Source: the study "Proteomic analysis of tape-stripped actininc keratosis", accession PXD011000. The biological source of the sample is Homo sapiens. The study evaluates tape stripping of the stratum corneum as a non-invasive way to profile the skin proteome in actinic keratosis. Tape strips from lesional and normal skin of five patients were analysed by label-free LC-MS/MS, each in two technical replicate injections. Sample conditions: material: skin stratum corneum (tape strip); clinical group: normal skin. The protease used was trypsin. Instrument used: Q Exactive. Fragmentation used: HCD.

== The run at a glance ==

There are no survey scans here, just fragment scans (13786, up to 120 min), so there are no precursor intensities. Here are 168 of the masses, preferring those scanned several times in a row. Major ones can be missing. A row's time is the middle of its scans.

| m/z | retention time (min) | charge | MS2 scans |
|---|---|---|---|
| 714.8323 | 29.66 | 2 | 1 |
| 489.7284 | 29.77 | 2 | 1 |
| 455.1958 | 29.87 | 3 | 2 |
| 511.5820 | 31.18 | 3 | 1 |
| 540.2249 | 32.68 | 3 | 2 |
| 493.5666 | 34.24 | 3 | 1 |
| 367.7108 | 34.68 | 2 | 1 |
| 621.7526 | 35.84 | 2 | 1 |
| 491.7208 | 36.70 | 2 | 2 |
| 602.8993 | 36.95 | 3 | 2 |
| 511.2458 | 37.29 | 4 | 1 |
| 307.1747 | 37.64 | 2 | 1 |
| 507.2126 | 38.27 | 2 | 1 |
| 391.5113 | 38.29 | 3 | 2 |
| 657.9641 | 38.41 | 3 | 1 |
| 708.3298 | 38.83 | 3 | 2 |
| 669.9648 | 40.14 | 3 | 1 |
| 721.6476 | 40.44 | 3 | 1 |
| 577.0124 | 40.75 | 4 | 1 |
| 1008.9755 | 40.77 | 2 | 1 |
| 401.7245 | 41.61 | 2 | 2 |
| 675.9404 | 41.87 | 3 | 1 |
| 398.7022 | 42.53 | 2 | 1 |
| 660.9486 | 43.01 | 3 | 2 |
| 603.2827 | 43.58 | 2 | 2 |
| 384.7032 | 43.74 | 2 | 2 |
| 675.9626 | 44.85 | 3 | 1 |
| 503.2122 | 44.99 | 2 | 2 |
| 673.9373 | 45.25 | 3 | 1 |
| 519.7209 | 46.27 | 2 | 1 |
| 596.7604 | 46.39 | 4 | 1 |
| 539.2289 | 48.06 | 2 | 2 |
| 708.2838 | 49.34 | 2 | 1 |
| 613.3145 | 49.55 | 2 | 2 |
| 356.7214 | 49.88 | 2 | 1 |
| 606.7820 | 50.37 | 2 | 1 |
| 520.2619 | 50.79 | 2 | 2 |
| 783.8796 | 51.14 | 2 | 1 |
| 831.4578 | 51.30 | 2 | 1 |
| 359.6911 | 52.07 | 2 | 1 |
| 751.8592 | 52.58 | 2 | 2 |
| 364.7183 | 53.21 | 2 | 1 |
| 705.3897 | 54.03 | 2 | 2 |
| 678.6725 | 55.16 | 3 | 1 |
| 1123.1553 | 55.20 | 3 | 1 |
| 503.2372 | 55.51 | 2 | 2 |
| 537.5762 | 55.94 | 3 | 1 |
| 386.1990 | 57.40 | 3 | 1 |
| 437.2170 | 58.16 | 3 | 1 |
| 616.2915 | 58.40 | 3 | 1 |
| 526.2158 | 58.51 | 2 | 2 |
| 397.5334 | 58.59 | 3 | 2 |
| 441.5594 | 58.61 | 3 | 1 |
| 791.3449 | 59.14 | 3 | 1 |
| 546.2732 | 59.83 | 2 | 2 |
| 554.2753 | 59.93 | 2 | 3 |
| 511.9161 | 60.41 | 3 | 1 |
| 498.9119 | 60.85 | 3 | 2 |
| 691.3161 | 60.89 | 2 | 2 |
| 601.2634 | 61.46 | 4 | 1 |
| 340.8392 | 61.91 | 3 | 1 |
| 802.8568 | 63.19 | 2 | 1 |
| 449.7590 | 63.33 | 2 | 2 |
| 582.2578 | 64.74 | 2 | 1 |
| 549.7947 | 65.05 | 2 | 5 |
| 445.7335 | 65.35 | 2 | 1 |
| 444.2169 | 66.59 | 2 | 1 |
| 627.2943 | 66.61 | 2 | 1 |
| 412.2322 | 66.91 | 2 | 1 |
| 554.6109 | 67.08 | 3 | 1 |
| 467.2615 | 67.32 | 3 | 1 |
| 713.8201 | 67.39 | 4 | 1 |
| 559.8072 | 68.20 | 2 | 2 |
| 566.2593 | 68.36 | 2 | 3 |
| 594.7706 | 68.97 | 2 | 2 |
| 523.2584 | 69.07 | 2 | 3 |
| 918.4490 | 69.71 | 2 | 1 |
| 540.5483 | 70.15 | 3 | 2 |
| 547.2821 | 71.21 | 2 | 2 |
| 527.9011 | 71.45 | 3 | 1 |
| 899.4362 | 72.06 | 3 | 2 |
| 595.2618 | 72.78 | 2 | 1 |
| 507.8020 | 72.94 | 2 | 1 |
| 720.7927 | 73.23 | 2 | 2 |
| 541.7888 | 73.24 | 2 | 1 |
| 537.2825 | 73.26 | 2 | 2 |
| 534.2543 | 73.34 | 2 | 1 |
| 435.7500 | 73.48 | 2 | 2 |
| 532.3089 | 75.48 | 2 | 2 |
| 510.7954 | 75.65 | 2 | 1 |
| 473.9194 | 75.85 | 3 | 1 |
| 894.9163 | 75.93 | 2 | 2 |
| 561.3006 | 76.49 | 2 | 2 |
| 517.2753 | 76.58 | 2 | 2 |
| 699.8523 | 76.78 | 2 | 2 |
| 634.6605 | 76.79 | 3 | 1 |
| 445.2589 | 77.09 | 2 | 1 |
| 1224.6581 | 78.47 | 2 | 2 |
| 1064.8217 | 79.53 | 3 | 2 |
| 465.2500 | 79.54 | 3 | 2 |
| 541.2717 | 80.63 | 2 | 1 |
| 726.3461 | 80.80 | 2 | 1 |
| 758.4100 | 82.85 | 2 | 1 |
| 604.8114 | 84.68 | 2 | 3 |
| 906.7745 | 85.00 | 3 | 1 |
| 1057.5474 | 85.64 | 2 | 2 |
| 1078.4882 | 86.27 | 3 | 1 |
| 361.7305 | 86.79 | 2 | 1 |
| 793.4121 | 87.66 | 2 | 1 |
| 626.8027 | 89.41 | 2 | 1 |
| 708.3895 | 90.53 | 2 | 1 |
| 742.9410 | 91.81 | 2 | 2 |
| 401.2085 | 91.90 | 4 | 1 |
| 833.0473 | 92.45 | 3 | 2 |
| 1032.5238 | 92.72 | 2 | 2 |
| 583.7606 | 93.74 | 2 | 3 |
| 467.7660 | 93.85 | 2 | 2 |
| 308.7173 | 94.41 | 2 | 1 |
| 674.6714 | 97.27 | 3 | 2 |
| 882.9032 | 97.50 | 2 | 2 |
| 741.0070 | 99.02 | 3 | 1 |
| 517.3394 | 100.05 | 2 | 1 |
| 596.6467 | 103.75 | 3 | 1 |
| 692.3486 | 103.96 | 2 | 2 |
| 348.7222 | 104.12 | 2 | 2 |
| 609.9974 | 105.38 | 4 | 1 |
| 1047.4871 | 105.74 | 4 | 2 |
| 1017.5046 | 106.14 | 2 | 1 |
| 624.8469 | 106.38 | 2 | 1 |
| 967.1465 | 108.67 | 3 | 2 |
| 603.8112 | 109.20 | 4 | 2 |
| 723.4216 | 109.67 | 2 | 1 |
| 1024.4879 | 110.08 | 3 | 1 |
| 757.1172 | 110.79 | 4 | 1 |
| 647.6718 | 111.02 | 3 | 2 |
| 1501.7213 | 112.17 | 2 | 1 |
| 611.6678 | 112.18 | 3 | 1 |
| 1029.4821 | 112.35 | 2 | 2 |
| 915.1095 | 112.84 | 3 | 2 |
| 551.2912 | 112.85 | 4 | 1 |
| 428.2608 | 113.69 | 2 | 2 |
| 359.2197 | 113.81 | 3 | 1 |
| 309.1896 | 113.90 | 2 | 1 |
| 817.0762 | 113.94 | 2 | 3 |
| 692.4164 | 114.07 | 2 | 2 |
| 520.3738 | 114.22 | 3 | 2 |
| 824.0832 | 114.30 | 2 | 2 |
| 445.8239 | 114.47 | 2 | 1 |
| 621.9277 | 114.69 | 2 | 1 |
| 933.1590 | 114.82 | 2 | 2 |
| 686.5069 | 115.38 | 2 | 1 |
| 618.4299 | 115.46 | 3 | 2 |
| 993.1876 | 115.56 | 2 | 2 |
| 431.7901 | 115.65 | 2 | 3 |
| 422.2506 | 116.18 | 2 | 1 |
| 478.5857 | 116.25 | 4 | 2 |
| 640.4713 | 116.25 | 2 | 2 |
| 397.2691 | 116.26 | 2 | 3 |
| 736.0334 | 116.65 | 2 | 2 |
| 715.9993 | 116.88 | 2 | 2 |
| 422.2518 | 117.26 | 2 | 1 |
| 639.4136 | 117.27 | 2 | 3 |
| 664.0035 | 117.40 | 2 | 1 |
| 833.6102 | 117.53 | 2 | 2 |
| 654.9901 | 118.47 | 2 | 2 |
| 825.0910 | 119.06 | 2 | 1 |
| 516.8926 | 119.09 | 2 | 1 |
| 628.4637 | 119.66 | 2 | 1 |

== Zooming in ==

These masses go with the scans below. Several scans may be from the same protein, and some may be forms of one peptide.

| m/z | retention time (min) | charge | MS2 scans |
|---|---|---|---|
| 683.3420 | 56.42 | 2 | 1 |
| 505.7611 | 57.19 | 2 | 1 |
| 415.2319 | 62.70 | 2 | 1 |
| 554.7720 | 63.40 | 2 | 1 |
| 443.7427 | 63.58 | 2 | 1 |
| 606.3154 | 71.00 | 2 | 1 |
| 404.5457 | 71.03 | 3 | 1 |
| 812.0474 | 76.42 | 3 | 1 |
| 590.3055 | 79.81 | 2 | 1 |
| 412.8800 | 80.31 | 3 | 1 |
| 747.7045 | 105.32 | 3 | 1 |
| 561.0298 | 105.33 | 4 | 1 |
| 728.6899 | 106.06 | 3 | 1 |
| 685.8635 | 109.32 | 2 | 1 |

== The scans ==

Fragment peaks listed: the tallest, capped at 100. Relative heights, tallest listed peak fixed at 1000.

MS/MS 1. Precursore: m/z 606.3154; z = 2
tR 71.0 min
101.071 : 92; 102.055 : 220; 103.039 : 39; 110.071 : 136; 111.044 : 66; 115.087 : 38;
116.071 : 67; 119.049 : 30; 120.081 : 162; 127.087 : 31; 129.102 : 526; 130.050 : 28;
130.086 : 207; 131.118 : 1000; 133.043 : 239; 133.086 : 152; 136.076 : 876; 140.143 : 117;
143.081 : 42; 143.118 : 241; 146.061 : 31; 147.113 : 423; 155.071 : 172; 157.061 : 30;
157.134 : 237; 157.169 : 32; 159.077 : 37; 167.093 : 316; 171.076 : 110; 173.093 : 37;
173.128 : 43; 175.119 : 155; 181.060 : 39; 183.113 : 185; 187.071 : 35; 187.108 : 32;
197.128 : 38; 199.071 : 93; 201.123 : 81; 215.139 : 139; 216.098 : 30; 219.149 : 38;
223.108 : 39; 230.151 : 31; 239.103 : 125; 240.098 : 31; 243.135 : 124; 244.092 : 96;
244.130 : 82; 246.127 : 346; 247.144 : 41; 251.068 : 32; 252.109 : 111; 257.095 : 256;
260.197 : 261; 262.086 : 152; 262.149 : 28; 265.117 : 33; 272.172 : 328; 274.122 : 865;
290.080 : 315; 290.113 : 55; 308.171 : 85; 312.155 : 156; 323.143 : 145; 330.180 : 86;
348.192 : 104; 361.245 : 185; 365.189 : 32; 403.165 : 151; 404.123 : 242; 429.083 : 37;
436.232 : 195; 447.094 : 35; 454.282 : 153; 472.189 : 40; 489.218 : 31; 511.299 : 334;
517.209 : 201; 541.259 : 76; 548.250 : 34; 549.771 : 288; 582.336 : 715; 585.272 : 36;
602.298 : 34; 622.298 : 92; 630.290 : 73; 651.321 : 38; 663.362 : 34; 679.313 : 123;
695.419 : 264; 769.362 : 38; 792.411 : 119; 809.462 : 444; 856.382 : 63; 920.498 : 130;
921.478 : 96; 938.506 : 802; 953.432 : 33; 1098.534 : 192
Peak annotations:
ion	m/z
E immonium	102.055
H immonium	110.071
y1-H2O	129.102
y1-NH3	130.086
C(cam) immonium	133.043
y1	147.113
a2	246.127
y2	260.197
b2	274.122
int(AGH[+57.0215])	323.143
b3	403.165
int(C[+57.0215]EN)	404.123
int(IAGH[+57.0215])	436.232
y3	454.282
y4	511.299
b4	517.209
y9-NH3++	541.259
y9++	549.771
y5	582.336
a5	602.298
b5	630.290
y6	695.419
y7	809.462
y8-H2O	920.498
y8-NH3	921.478
y8	938.506
y9	1098.534
Assignment: LC[+57.0215]ENIAGH[+57.0215]LK (0.90)
Protein: Catalase (CAT, P04040)

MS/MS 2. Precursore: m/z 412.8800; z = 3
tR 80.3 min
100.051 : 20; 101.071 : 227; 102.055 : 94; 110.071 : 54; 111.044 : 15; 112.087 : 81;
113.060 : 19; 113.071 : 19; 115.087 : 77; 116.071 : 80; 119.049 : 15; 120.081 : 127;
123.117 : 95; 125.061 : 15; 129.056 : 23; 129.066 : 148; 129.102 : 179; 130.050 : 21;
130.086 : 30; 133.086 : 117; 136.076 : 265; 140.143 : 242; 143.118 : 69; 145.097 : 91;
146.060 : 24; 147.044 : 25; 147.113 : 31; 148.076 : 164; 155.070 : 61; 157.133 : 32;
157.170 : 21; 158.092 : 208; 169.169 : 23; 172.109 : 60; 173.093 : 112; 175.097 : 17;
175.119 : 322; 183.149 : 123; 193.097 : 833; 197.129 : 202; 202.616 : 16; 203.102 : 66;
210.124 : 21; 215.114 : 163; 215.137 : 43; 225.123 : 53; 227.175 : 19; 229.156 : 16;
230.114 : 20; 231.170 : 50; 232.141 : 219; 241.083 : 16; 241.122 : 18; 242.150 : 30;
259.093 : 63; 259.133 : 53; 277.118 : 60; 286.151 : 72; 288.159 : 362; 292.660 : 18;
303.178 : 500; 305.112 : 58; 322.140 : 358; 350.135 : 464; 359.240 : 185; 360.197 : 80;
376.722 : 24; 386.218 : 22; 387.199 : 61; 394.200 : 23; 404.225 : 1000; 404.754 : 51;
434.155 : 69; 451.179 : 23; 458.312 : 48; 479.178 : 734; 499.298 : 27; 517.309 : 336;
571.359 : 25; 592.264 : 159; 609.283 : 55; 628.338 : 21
Peak annotations:
ion	m/z
Q immonium	101.071
E immonium	102.055
R-NH3 immonium	112.087
int(AG)	129.066
Y immonium	136.076
int(TA-CO)	145.097
y1-NH3	158.092
int(TA)	173.093
y1	175.119
a1	193.097
int(IT-H2O)	197.129
y4++	202.616
y2-NH3	215.114
int(IT)	215.137
int(TAG)	230.114
y2	232.141
int(EE-H2O)	241.083
int(LQ)	242.150
int(EE)	259.093
y3-NH3	286.151
y3	303.178
a2	322.140
b2	350.135
y4-H2O	386.218
y4-NH3	387.199
y4	404.225
a3	451.179
b3	479.178
y5-H2O	499.298
y5	517.309
b4	592.264
y6-NH3	628.338
Assignment: [+57.0215]-YEELQITAGR (0.70)
Protein: Keratin, type II cytoskeletal 1 (KRT1, P04264) (or a close relative), if the peptide is right

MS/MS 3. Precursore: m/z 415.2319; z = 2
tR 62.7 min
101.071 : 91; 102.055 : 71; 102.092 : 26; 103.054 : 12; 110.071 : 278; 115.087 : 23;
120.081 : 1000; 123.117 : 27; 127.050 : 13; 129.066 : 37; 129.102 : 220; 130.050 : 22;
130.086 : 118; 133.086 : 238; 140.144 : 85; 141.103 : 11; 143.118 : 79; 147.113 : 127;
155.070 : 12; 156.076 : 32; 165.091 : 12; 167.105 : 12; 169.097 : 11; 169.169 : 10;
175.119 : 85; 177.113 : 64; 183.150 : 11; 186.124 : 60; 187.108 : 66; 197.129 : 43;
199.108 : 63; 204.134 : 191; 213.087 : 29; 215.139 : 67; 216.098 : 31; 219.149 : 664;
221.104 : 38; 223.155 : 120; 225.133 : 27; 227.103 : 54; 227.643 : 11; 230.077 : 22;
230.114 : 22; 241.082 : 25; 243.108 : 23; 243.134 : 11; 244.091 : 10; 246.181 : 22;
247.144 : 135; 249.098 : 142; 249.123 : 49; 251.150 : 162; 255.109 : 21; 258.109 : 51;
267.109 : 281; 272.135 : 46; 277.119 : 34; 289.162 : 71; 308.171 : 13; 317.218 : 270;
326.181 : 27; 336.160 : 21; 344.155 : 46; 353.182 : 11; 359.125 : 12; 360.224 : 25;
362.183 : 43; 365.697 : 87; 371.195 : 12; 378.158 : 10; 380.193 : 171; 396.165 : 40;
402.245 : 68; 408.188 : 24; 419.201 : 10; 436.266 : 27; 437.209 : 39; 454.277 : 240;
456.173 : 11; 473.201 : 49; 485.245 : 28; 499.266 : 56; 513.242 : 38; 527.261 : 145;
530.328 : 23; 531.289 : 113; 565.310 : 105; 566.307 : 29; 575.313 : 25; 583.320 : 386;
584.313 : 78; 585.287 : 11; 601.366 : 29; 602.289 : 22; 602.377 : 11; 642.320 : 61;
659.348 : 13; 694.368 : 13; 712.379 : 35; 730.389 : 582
Peak annotations:
ion	m/z
E immonium	102.055
H immonium	110.071
F immonium	120.081
y1-H2O	129.102
y1-NH3	130.086
y1	147.113
y2-H2O	186.124
y2-NH3	187.108
y2	204.134
a2	219.149
int(HI-CO)	223.155
y4++	227.643
b2	247.144
int(EH-H2O)	249.098
int(FE-CO)	249.123
int(HI)	251.150
int(EH)	267.109
int(FE)	277.119
int(HIG)	308.171
y3	317.218
int(EHI-H2O)	362.183
y6++	365.697
int(EHI)	380.193
y4-H2O	436.266
y4	454.277
b4	513.242
int(FEHI)	527.261
y5-H2O	565.310
y5	583.320
y6-H2O	712.379
y6	730.389
Assignment: VFEHIGK (0.99)
Protein: Catalase (CAT, P04040)

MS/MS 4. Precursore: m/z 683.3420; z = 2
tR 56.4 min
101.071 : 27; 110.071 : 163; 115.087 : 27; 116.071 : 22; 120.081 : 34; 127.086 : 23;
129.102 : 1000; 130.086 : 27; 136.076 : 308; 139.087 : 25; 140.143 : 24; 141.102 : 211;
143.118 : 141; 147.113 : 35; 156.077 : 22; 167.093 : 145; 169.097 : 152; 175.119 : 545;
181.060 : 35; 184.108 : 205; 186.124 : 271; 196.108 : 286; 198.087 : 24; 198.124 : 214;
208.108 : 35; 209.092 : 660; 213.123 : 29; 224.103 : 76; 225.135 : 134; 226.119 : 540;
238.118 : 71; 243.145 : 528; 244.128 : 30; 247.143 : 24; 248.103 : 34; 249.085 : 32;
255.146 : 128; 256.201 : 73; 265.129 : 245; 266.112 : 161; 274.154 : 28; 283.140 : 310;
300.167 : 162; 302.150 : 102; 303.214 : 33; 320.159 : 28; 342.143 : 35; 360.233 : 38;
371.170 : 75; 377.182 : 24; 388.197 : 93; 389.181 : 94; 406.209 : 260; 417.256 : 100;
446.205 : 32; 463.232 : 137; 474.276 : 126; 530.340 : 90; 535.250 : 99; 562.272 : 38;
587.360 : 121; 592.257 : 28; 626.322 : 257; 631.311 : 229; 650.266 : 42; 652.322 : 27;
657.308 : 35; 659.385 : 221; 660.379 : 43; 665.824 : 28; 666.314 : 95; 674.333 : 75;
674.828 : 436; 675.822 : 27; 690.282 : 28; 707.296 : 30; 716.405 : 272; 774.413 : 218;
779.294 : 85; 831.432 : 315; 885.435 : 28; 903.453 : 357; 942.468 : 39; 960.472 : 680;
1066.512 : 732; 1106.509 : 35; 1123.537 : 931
Peak annotations:
ion	m/z
Y immonium	136.076
y1	175.119
b2-H2O	225.135
b2-NH3	226.119
b2	243.145
y2	303.214
b3-H2O	388.197
b3-NH3	389.181
b3	406.209
y3	417.256
y4	530.340
b4	535.250
y8++	562.272
y9++	626.322
y5	659.385
prec-H2O++	674.333
prec-NH3++	674.828
b5	707.296
y6	831.432
y7-H2O	942.468
y7	960.472
y8-NH3	1106.509
y8	1123.537
Assignment: NKYED[+57.0215]EINKR (0.40); NKYEDE[+57.0215]INKR (0.30)
Same sequence; the site is what is uncertain.
Protein: Keratin, type II cytoskeletal 1 (KRT1, P04264) (or a close relative), if the peptide is right

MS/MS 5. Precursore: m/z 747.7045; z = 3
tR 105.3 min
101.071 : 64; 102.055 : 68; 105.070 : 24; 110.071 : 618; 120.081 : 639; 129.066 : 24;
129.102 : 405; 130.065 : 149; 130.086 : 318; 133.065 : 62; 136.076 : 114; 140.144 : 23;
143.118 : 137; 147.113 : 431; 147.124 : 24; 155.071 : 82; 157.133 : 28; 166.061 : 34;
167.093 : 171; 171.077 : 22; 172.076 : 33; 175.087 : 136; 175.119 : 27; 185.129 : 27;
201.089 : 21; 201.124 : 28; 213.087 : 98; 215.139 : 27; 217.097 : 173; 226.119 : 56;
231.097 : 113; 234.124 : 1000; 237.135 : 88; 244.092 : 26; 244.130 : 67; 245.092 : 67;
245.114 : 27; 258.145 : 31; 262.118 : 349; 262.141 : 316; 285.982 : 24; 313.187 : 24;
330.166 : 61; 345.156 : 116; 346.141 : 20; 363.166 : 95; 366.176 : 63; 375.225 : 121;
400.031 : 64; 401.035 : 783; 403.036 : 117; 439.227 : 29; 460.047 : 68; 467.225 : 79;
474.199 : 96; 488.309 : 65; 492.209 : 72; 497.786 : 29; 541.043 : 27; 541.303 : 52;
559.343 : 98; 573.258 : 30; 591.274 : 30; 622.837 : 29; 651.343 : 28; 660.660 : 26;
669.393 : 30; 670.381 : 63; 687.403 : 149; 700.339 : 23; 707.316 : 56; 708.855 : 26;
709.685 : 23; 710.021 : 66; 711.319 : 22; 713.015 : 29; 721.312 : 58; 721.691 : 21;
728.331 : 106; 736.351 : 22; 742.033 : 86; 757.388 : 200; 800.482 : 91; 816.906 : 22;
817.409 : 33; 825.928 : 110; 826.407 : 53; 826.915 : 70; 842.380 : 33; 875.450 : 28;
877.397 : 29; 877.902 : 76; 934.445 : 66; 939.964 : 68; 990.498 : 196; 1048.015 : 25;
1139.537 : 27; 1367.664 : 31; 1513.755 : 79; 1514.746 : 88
Peak annotations:
ion	m/z
Q immonium	101.071
E immonium	102.055
H immonium	110.071
F immonium	120.081
y1-H2O	129.102
y1-NH3	130.086
Y immonium	136.076
y1	147.113
int(AL-CO)	157.133
int(AL)	185.129
int(PD)	213.087
int(TE)	231.097
a2	234.124
int(VH)	237.135
y2-H2O	244.130
b2-NH3	245.092
y2-NH3	245.114
b2	262.118
y2	262.141
int(IQA)	313.187
int(TEV)	330.166
b3-H2O	345.156
b3-NH3	346.141
b3	363.166
int(EVH)	366.176
y3	375.225
int(TEVH)	467.225
b4-H2O	474.199
y4	488.309
b4	492.209
y8++	497.786
y9++	541.303
y5	559.343
b5-H2O	573.258
b5	591.274
y11++	651.343
y17+++	660.660
y6-H2O	669.393
y6-NH3	670.381
y6	687.403
y12-NH3++	700.339
y12++	708.855
y18+++	709.685
b6-NH3	711.319
b12++	721.312
b6	728.331
prec-NH3+++	742.033
y13++	757.388
y7	800.482
y14-H2O++	816.906
y14-NH3++	817.409
y14++	825.928
y15++	875.450
b15++	877.397
y16++	939.964
b17++	990.498
b18++	1048.015
y13	1513.755
y13 isotope	1514.746
Assignment: NFTEVHPDYGSH[+57.0215]IQALLDK (0.85)
Protein: Catalase (CAT, P04040)

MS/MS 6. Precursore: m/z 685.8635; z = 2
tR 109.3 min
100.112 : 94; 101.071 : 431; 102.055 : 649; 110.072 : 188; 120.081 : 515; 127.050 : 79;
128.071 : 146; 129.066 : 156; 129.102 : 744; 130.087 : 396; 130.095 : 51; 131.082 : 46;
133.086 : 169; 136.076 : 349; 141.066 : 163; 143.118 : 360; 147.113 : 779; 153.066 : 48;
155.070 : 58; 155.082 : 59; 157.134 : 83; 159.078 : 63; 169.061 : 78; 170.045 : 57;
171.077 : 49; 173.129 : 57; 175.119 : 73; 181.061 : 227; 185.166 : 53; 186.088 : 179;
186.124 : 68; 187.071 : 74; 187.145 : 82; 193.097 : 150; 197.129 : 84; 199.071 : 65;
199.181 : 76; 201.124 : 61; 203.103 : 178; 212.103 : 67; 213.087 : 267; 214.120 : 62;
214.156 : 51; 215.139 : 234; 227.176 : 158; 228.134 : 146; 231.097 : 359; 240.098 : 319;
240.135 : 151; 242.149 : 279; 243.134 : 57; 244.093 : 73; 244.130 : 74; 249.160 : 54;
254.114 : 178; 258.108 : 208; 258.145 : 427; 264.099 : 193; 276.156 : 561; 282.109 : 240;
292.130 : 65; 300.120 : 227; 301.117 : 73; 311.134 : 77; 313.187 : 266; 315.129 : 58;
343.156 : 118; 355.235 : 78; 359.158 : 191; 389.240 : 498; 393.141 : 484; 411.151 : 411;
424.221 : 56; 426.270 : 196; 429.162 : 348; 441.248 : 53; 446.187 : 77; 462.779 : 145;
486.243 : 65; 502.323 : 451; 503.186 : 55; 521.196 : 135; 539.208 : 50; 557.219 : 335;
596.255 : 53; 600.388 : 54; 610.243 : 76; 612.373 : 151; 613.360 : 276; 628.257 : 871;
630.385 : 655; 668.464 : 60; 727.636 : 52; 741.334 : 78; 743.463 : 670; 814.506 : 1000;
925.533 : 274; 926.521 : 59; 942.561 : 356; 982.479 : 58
Peak annotations:
ion	m/z
Q immonium	101.071
E immonium	102.055
y1-H2O	129.102
y1-NH3	130.087
y1	147.113
a2	171.077
b2-H2O	181.061
b2	199.071
int(LL-CO)	199.181
int(TE-CO)	203.103
int(TE-H2O)	213.087
int(IQ-CO)	214.156
int(LE-CO)	215.139
int(LL)	227.176
int(TE)	231.097
int(EQ-H2O)	240.098
int(IQ)	242.149
int(LE)	243.134
int(EQ)	258.108
y2-H2O	258.145
y2	276.156
b3-H2O	282.109
b3	300.120
int(QAI)	313.187
int(IQL)	355.235
int(TEQ)	359.158
y3	389.240
b4-H2O	411.151
int(AIQL)	426.270
b4	429.162
int(QAIQ)	441.248
int(STEQ)	446.187
y8-H2O++	462.779
y4	502.323
b5-H2O	539.208
b5	557.219
b6-H2O	610.243
y5-H2O	612.373
y5-NH3	613.360
b6	628.257
y5	630.385
b7	741.334
y6	743.463
y7	814.506
y8-NH3	925.533
y8	942.561
b9	982.479
Assignment: [-17.0265]-QSTEQAIQLLEK (0.99)
Protein: Iduronate 2-sulfatase (IDS, P22304)

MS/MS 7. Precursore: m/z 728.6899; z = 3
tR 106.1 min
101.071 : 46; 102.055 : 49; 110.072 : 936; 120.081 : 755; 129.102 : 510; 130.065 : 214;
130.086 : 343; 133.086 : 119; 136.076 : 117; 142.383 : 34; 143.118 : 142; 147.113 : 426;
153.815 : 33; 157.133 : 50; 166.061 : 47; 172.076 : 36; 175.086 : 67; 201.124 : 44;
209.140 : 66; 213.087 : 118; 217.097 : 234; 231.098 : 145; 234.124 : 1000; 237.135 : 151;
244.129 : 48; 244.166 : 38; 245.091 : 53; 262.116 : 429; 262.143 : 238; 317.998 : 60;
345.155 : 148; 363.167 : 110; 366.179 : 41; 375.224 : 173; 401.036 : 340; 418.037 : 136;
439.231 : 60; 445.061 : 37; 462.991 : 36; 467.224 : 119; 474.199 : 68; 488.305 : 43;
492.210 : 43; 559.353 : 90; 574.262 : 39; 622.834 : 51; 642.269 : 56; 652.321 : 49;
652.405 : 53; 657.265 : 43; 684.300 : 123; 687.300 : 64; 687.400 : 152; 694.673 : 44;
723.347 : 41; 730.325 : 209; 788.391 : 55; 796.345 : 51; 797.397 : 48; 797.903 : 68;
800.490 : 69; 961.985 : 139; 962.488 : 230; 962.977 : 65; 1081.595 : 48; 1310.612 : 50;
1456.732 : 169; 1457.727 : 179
Compared with scan 5, this peptide measures about 57.04 Da lighter. Shared peaks include scan 5's b4, y1, y2, y3, y4, y5, y6 and y7. Moved by the same mass, divided by the ion's charge: that scan's b17++ to 961.985, y11++ to 622.834, y13 to 1456.732, y14++ to 797.397.
Peak annotations:
ion	m/z
Q immonium	101.071
E immonium	102.055
H immonium	110.072
F immonium	120.081
y1-H2O	129.102
y1-NH3	130.086
Y immonium	136.076
y1	147.113
int(VH-CO)	209.140
int(PD)	213.087
int(TE)	231.098
a2	234.124
int(VH)	237.135
y2-H2O	244.129
b2-NH3	245.091
b2	262.116
y2	262.143
b3-H2O	345.155
b3	363.167
int(EVH)	366.179
y3	375.224
int(TEVH)	467.224
b4-H2O	474.199
y4	488.305
b4	492.210
y5	559.353
b5-NH3	574.262
y11++	622.834
int(PDYGSH)	657.265
b12-NH3++	684.300
y6	687.400
y14-H2O++	788.391
y14++	797.397
y14++ isotope	797.903
y7	800.490
b17++	961.985
b17++ isotope	962.488
y10	1081.595
y13	1456.732
y13 isotope	1457.727
Assignment: NFTEVHPDYGSHIQALLDK (0.90)
Protein: Catalase (CAT, P04040)

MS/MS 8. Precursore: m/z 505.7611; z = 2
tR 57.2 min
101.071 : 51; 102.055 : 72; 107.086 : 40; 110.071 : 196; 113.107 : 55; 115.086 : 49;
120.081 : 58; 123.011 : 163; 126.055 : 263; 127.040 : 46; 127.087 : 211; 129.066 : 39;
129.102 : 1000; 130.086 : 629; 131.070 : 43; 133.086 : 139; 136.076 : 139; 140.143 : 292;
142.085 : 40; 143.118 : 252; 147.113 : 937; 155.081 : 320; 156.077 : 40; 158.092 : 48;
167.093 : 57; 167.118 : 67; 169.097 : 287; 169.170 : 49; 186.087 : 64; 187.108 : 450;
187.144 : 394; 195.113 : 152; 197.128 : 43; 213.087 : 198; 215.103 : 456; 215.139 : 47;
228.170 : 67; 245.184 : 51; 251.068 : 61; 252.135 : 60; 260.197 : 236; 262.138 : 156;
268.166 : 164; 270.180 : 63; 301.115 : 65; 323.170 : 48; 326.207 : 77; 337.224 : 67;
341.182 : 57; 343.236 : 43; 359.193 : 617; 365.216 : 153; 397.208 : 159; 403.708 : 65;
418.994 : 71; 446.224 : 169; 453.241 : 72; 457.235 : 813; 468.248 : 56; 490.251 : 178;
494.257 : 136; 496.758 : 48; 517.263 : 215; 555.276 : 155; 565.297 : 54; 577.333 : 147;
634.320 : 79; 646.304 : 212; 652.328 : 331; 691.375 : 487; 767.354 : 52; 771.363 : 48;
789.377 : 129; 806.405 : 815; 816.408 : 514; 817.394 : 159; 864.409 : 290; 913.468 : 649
Peak annotations:
ion	m/z
E immonium	102.055
int(PG-CO)	127.087
y1-H2O	129.102
y1-NH3	130.086
y1	147.113
int(PG)	155.081
a2	167.118
b2	195.113
int(PD)	213.087
b3	252.135
y2	262.138
int(PGI)	268.166
a4	337.224
y3-H2O	341.182
y3	359.193
b4	365.216
int(PGIE)	397.208
y4	446.224
y9++	457.235
int(PGIEA)	468.248
b5	494.257
prec-H2O++	496.758
y5	517.263
int(PGIEAS)	555.276
b6	565.297
b7-H2O	634.320
y6	646.304
b7	652.328
y8	816.408
b9	864.409
y9	913.468
Assignment: PPGIEASPDK (0.99)
Protein: Catalase (CAT, P04040)

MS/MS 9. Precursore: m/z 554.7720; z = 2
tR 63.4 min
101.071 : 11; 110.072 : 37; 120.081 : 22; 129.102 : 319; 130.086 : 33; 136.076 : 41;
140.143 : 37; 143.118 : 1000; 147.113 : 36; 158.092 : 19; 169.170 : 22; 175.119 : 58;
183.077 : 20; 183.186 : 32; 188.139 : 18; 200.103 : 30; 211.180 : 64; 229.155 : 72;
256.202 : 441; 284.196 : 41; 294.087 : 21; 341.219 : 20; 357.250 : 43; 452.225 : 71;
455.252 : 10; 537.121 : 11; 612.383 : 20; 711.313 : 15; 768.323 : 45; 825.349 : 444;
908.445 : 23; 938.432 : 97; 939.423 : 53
Peak annotations:
ion	m/z
Y immonium	136.076
a1	143.118
y1-NH3	158.092
y1	175.119
a2	256.202
b2	284.196
b3	341.219
y3	452.225
y6	711.313
y7	768.323
y8	825.349
y9	938.432
Assignment: [+57.0215]-LLGGSGDNYR (0.90)
Protein: Isoform 2 of Dermokine (DMKN, Q6E0U4-2)

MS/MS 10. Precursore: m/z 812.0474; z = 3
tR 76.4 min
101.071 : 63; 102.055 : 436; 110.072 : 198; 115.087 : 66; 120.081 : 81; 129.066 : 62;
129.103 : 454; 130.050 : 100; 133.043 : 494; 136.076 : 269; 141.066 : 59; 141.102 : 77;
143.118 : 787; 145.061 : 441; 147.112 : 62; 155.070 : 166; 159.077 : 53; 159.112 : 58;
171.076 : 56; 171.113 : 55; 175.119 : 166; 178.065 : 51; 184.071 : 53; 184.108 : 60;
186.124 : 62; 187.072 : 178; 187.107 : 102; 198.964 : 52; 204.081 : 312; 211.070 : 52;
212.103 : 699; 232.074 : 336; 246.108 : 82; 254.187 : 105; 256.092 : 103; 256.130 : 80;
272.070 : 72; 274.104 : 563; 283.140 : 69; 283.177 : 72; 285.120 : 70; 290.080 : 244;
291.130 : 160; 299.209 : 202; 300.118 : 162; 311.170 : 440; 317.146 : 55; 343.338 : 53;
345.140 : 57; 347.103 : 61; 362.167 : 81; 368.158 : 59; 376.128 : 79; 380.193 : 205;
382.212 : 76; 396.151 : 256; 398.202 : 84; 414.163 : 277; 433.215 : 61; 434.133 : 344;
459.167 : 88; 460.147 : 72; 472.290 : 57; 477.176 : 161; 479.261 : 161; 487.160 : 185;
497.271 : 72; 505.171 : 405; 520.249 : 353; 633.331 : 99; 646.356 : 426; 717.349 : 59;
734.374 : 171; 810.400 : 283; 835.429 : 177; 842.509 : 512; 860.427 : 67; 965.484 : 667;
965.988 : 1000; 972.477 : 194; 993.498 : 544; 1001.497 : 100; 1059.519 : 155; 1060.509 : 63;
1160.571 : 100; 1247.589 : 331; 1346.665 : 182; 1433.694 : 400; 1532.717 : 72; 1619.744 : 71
Peak annotations:
ion	m/z
E immonium	102.055
H immonium	110.072
C(cam) immonium	133.043
b2	145.061
y1	175.119
a3	246.108
b3-H2O	256.092
b3	274.104
int(APN)	283.140
int(PNV)	311.170
int(GEC[+57.0215])	347.103
int(PNVS)	398.202
y5	433.215
b4	434.133
a5	477.176
b5-H2O	487.160
int(PNVSV)	497.271
b5	505.171
y6	520.249
y7	633.331
y15++	717.349
y8	734.374
y17++	810.400
y9	835.429
y20++	965.484
y20++ isotope	965.988
y10	972.477
y11	1059.519
y12	1160.571
y13	1247.589
y14	1346.665
y15	1433.694
Assignment: SGEC[+57.0215]APNVSVSVSTSHTTISGGGSR (0.99)
Protein: Keratin, type II cytoskeletal 1 (KRT1, P04264) (or a close relative)

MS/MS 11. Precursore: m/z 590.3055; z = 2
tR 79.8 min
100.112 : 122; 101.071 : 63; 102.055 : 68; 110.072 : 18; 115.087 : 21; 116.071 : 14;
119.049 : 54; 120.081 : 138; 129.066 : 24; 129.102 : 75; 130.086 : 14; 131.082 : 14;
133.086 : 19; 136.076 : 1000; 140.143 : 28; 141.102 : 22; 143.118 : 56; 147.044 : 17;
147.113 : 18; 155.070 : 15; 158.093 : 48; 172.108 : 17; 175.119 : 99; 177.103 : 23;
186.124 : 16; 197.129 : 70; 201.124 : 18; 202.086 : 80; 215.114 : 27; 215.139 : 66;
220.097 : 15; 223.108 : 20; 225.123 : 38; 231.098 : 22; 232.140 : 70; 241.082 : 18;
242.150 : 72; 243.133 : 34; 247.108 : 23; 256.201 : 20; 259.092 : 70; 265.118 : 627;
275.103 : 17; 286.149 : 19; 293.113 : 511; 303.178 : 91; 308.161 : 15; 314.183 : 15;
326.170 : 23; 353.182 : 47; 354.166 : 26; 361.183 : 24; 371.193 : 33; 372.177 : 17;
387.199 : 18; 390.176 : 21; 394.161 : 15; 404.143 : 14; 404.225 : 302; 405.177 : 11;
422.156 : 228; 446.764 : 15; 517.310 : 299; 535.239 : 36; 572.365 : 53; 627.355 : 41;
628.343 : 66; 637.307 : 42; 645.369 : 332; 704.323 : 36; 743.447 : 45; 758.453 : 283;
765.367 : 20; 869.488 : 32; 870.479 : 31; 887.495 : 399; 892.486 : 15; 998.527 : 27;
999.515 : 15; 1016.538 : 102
Peak annotations:
ion	m/z
Q immonium	101.071
E immonium	102.055
int(AG)	129.066
Y immonium	136.076
y1-NH3	158.093
y1	175.119
int(IT-H2O)	197.129
y2-NH3	215.114
int(IT)	215.139
int(EL-H2O)	225.123
int(EE-CO)	231.098
y2	232.140
int(EE-H2O)	241.082
int(LQ)	242.150
int(EL)	243.133
int(EE)	259.092
a2	265.118
b2-H2O	275.103
y3-NH3	286.149
b2	293.113
y3	303.178
y6-H2O++	314.183
int(ELQ-H2O)	353.182
int(EEL-H2O)	354.166
int(ELQ)	371.193
int(EEL)	372.177
y4-NH3	387.199
a3	394.161
b3-H2O	404.143
y4	404.225
b3	422.156
y5	517.310
b4	535.239
y6-H2O	627.355
y6-NH3	628.343
y6	645.369
y7	758.453
y8-H2O	869.488
y8	887.495
y9-H2O	998.527
y9-NH3	999.515
y9	1016.538
Assignment: YEELQITAGR (0.99)
Protein: Keratin, type II cytoskeletal 1 (KRT1, P04264) (or a close relative)

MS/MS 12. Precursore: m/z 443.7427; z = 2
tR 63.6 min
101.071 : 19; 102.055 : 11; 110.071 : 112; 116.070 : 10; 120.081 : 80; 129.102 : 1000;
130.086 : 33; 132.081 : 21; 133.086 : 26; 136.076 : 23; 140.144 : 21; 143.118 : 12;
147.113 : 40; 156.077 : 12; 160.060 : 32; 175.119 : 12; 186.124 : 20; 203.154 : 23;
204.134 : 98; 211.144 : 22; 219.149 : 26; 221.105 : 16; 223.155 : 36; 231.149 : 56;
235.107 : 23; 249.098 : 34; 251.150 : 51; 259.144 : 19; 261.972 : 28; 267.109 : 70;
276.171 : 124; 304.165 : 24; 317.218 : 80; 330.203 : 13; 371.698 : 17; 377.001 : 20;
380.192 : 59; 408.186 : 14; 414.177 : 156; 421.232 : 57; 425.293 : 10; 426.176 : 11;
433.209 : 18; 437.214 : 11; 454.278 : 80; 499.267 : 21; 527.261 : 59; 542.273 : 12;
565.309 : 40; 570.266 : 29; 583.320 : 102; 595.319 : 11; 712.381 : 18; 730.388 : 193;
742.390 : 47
Relative to scan 3, the neutral mass is about 57.02 Da heavier. Recurring here: that scan's y1, y2, y3, y4, y5 and y6. Shifted by that mass: scan 3's b2 to 304.165, b4 to 570.266.
Peak annotations:
ion	m/z
E immonium	102.055
H immonium	110.071
F immonium	120.081
a1	129.102
y1-NH3	130.086
y1	147.113
y2-H2O	186.124
y2	204.134
int(HI-CO)	223.155
int(EH-H2O)	249.098
int(HI)	251.150
int(EH)	267.109
a2	276.171
b2	304.165
y3	317.218
int(EHI)	380.192
int(FEH)	414.177
b3	433.209
int(EHIG)	437.214
y4	454.278
int(FEHI)	527.261
a4	542.273
y5-H2O	565.309
b4	570.266
y5	583.320
y6-H2O	712.381
y6	730.388
Assignment: [+57.0215]-VFEHIGK (0.85)
Protein: Catalase (CAT, P04040)

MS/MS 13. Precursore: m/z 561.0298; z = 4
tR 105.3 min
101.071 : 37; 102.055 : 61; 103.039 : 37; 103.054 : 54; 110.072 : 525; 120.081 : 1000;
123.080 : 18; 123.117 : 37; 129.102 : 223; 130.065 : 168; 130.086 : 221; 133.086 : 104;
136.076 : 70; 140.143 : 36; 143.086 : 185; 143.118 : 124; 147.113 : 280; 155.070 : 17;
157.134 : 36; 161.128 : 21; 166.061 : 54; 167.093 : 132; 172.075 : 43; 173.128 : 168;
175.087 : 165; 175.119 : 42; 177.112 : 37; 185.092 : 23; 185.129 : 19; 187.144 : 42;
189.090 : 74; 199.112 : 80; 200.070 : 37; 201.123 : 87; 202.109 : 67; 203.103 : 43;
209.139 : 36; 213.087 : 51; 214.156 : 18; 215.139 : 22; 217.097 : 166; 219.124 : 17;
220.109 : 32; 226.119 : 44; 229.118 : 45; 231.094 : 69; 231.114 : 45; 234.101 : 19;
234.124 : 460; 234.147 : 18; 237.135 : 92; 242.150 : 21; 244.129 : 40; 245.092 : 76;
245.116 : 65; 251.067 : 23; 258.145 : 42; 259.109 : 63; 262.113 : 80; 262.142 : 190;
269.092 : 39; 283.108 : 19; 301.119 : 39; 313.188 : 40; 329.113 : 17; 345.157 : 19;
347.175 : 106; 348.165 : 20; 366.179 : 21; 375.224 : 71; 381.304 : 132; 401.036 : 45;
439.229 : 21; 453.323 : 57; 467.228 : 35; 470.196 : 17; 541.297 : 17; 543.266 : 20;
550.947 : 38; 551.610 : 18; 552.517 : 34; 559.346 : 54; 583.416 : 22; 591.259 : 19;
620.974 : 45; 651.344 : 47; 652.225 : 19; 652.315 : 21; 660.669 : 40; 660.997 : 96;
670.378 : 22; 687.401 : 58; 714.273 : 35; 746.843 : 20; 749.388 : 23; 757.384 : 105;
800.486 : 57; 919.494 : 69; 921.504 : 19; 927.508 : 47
Same neutral mass as scan 5, in a different charge state and at about the same time. The peaks in common include scan 5's y2, y3, y5, y6, y7, y9++, y11++ and y13++.
Peak annotations:
ion	m/z
Q immonium	101.071
E immonium	102.055
H immonium	110.072
F immonium	120.081
y1-H2O	129.102
y1-NH3	130.086
Y immonium	136.076
y1	147.113
int(AL-CO)	157.134
int(PD-CO)	185.092
int(AL)	185.129
int(EV-CO)	201.123
int(VH-CO)	209.139
int(PD)	213.087
int(IQ-CO)	214.156
int(EV)	229.118
a2	234.124
int(VH)	237.135
int(IQ)	242.150
y2-H2O	244.129
b2-NH3	245.092
y2-NH3	245.116
y2	262.142
int(IQA)	313.188
b3-H2O	345.157
int(EVH-H2O)	348.165
int(EVH)	366.179
y3	375.224
int(TEVH)	467.228
y9++	541.297
y14+++	550.947
y5	559.346
y11++	651.344
b17+++	660.669
y6-NH3	670.378
y6	687.401
y13++	757.384
y7	800.486
Assignment: NFTEVHPDYGSH[+57.0215]IQALLDK (0.70)
Protein: Catalase (CAT, P04040), if the peptide is right

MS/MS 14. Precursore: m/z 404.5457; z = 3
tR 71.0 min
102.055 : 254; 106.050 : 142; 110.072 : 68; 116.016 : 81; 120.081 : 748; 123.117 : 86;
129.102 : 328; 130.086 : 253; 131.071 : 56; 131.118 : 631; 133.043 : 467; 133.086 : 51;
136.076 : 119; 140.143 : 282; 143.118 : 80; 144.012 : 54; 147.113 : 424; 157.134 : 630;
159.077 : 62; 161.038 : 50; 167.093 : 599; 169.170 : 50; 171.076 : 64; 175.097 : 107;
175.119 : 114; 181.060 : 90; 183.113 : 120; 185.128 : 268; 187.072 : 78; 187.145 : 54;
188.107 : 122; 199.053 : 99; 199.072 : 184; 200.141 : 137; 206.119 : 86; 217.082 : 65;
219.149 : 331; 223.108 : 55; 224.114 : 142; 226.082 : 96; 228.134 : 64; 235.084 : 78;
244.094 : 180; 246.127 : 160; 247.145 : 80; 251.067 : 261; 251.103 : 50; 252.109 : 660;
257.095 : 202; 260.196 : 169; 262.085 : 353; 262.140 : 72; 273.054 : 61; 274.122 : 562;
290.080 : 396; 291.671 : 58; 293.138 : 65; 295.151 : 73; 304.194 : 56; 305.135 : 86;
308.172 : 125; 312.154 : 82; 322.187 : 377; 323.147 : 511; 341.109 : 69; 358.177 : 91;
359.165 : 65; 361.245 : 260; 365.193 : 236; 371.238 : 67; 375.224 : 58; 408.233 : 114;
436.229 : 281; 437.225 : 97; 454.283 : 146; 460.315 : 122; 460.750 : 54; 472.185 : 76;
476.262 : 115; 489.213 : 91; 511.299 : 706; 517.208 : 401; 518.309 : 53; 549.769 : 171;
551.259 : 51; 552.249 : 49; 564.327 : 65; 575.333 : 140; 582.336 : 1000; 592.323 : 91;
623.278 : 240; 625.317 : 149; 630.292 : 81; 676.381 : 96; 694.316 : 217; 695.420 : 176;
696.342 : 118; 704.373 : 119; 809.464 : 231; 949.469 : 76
The same neutral mass as scan 1, in a different charge state and at about the same time. The peaks in common include scan 1's b5, y1, y2, y4, y5, y6, y7 and y9++.
Peak annotations:
ion	m/z
E immonium	102.055
H immonium	110.072
y1-H2O	129.102
y1-NH3	130.086
C(cam) immonium	133.043
y1	147.113
a2	246.127
y2	260.196
b2	274.122
y5++	291.671
int(AGH[+57.0215])	323.147
int(GH[+57.0215]L)	365.193
int(IAGH[+57.0215])	436.229
y8-H2O++	460.750
a4	489.213
y4	511.299
b4	517.208
y9++	549.769
y5	582.336
b5	630.292
y6	695.420
y7	809.464
Assignment: LC[+57.0215]ENIAGH[+57.0215]LK (0.75)
Protein: Catalase (CAT, P04040), if the peptide is right

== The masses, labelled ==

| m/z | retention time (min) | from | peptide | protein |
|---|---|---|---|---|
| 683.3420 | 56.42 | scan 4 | NKYED[+57.0215]EINKR (only a guess) | KRT1 (or a close relative), if the peptide is right |
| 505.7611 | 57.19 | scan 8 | PPGIEASPDK | CAT |
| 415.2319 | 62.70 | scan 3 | VFEHIGK | CAT |
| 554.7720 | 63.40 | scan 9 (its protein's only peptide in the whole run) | [+57.0215]-LLGGSGDNYR | DMKN (rests on one peptide) |
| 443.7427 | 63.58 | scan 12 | [+57.0215]-VFEHIGK | CAT |
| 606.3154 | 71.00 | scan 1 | LC[+57.0215]ENIAGH[+57.0215]LK | CAT |
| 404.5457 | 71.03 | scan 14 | LC[+57.0215]ENIAGH[+57.0215]LK (uncertain) | CAT, if the peptide is right |
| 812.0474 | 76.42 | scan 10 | SGEC[+57.0215]APNVSVSVSTSHTTISGGGSR | KRT1 (or a close relative) |
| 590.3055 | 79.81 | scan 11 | YEELQITAGR | KRT1 (or a close relative) |
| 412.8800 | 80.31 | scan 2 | [+57.0215]-YEELQITAGR (uncertain) | KRT1 (or a close relative), if the peptide is right |
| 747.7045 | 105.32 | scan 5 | NFTEVHPDYGSH[+57.0215]IQALLDK | CAT |
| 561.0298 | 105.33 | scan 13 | NFTEVHPDYGSH[+57.0215]IQALLDK (uncertain) | CAT, if the peptide is right |
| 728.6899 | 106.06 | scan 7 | NFTEVHPDYGSHIQALLDK | CAT |
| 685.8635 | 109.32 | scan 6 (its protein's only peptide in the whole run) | [-17.0265]-QSTEQAIQLLEK | IDS (rests on one peptide) |

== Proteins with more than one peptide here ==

- Scans 1, 3, 5, 7, 8 and 12: 4 peptides of Catalase (CAT, P04040). These scans cover residues 99-105, 340-349, 459-468 and 481-499 of its 527 residues. Scans 13 and 14 may belong here too.
- Scans 10 and 11: 2 peptides of Keratin, type II cytoskeletal 1 (KRT1, P04264). These scans cover residues 377-386 and 494-518 of its 644 residues. 1 of the peptides could also come from a close relative. Scans 2 and 4 may belong here too.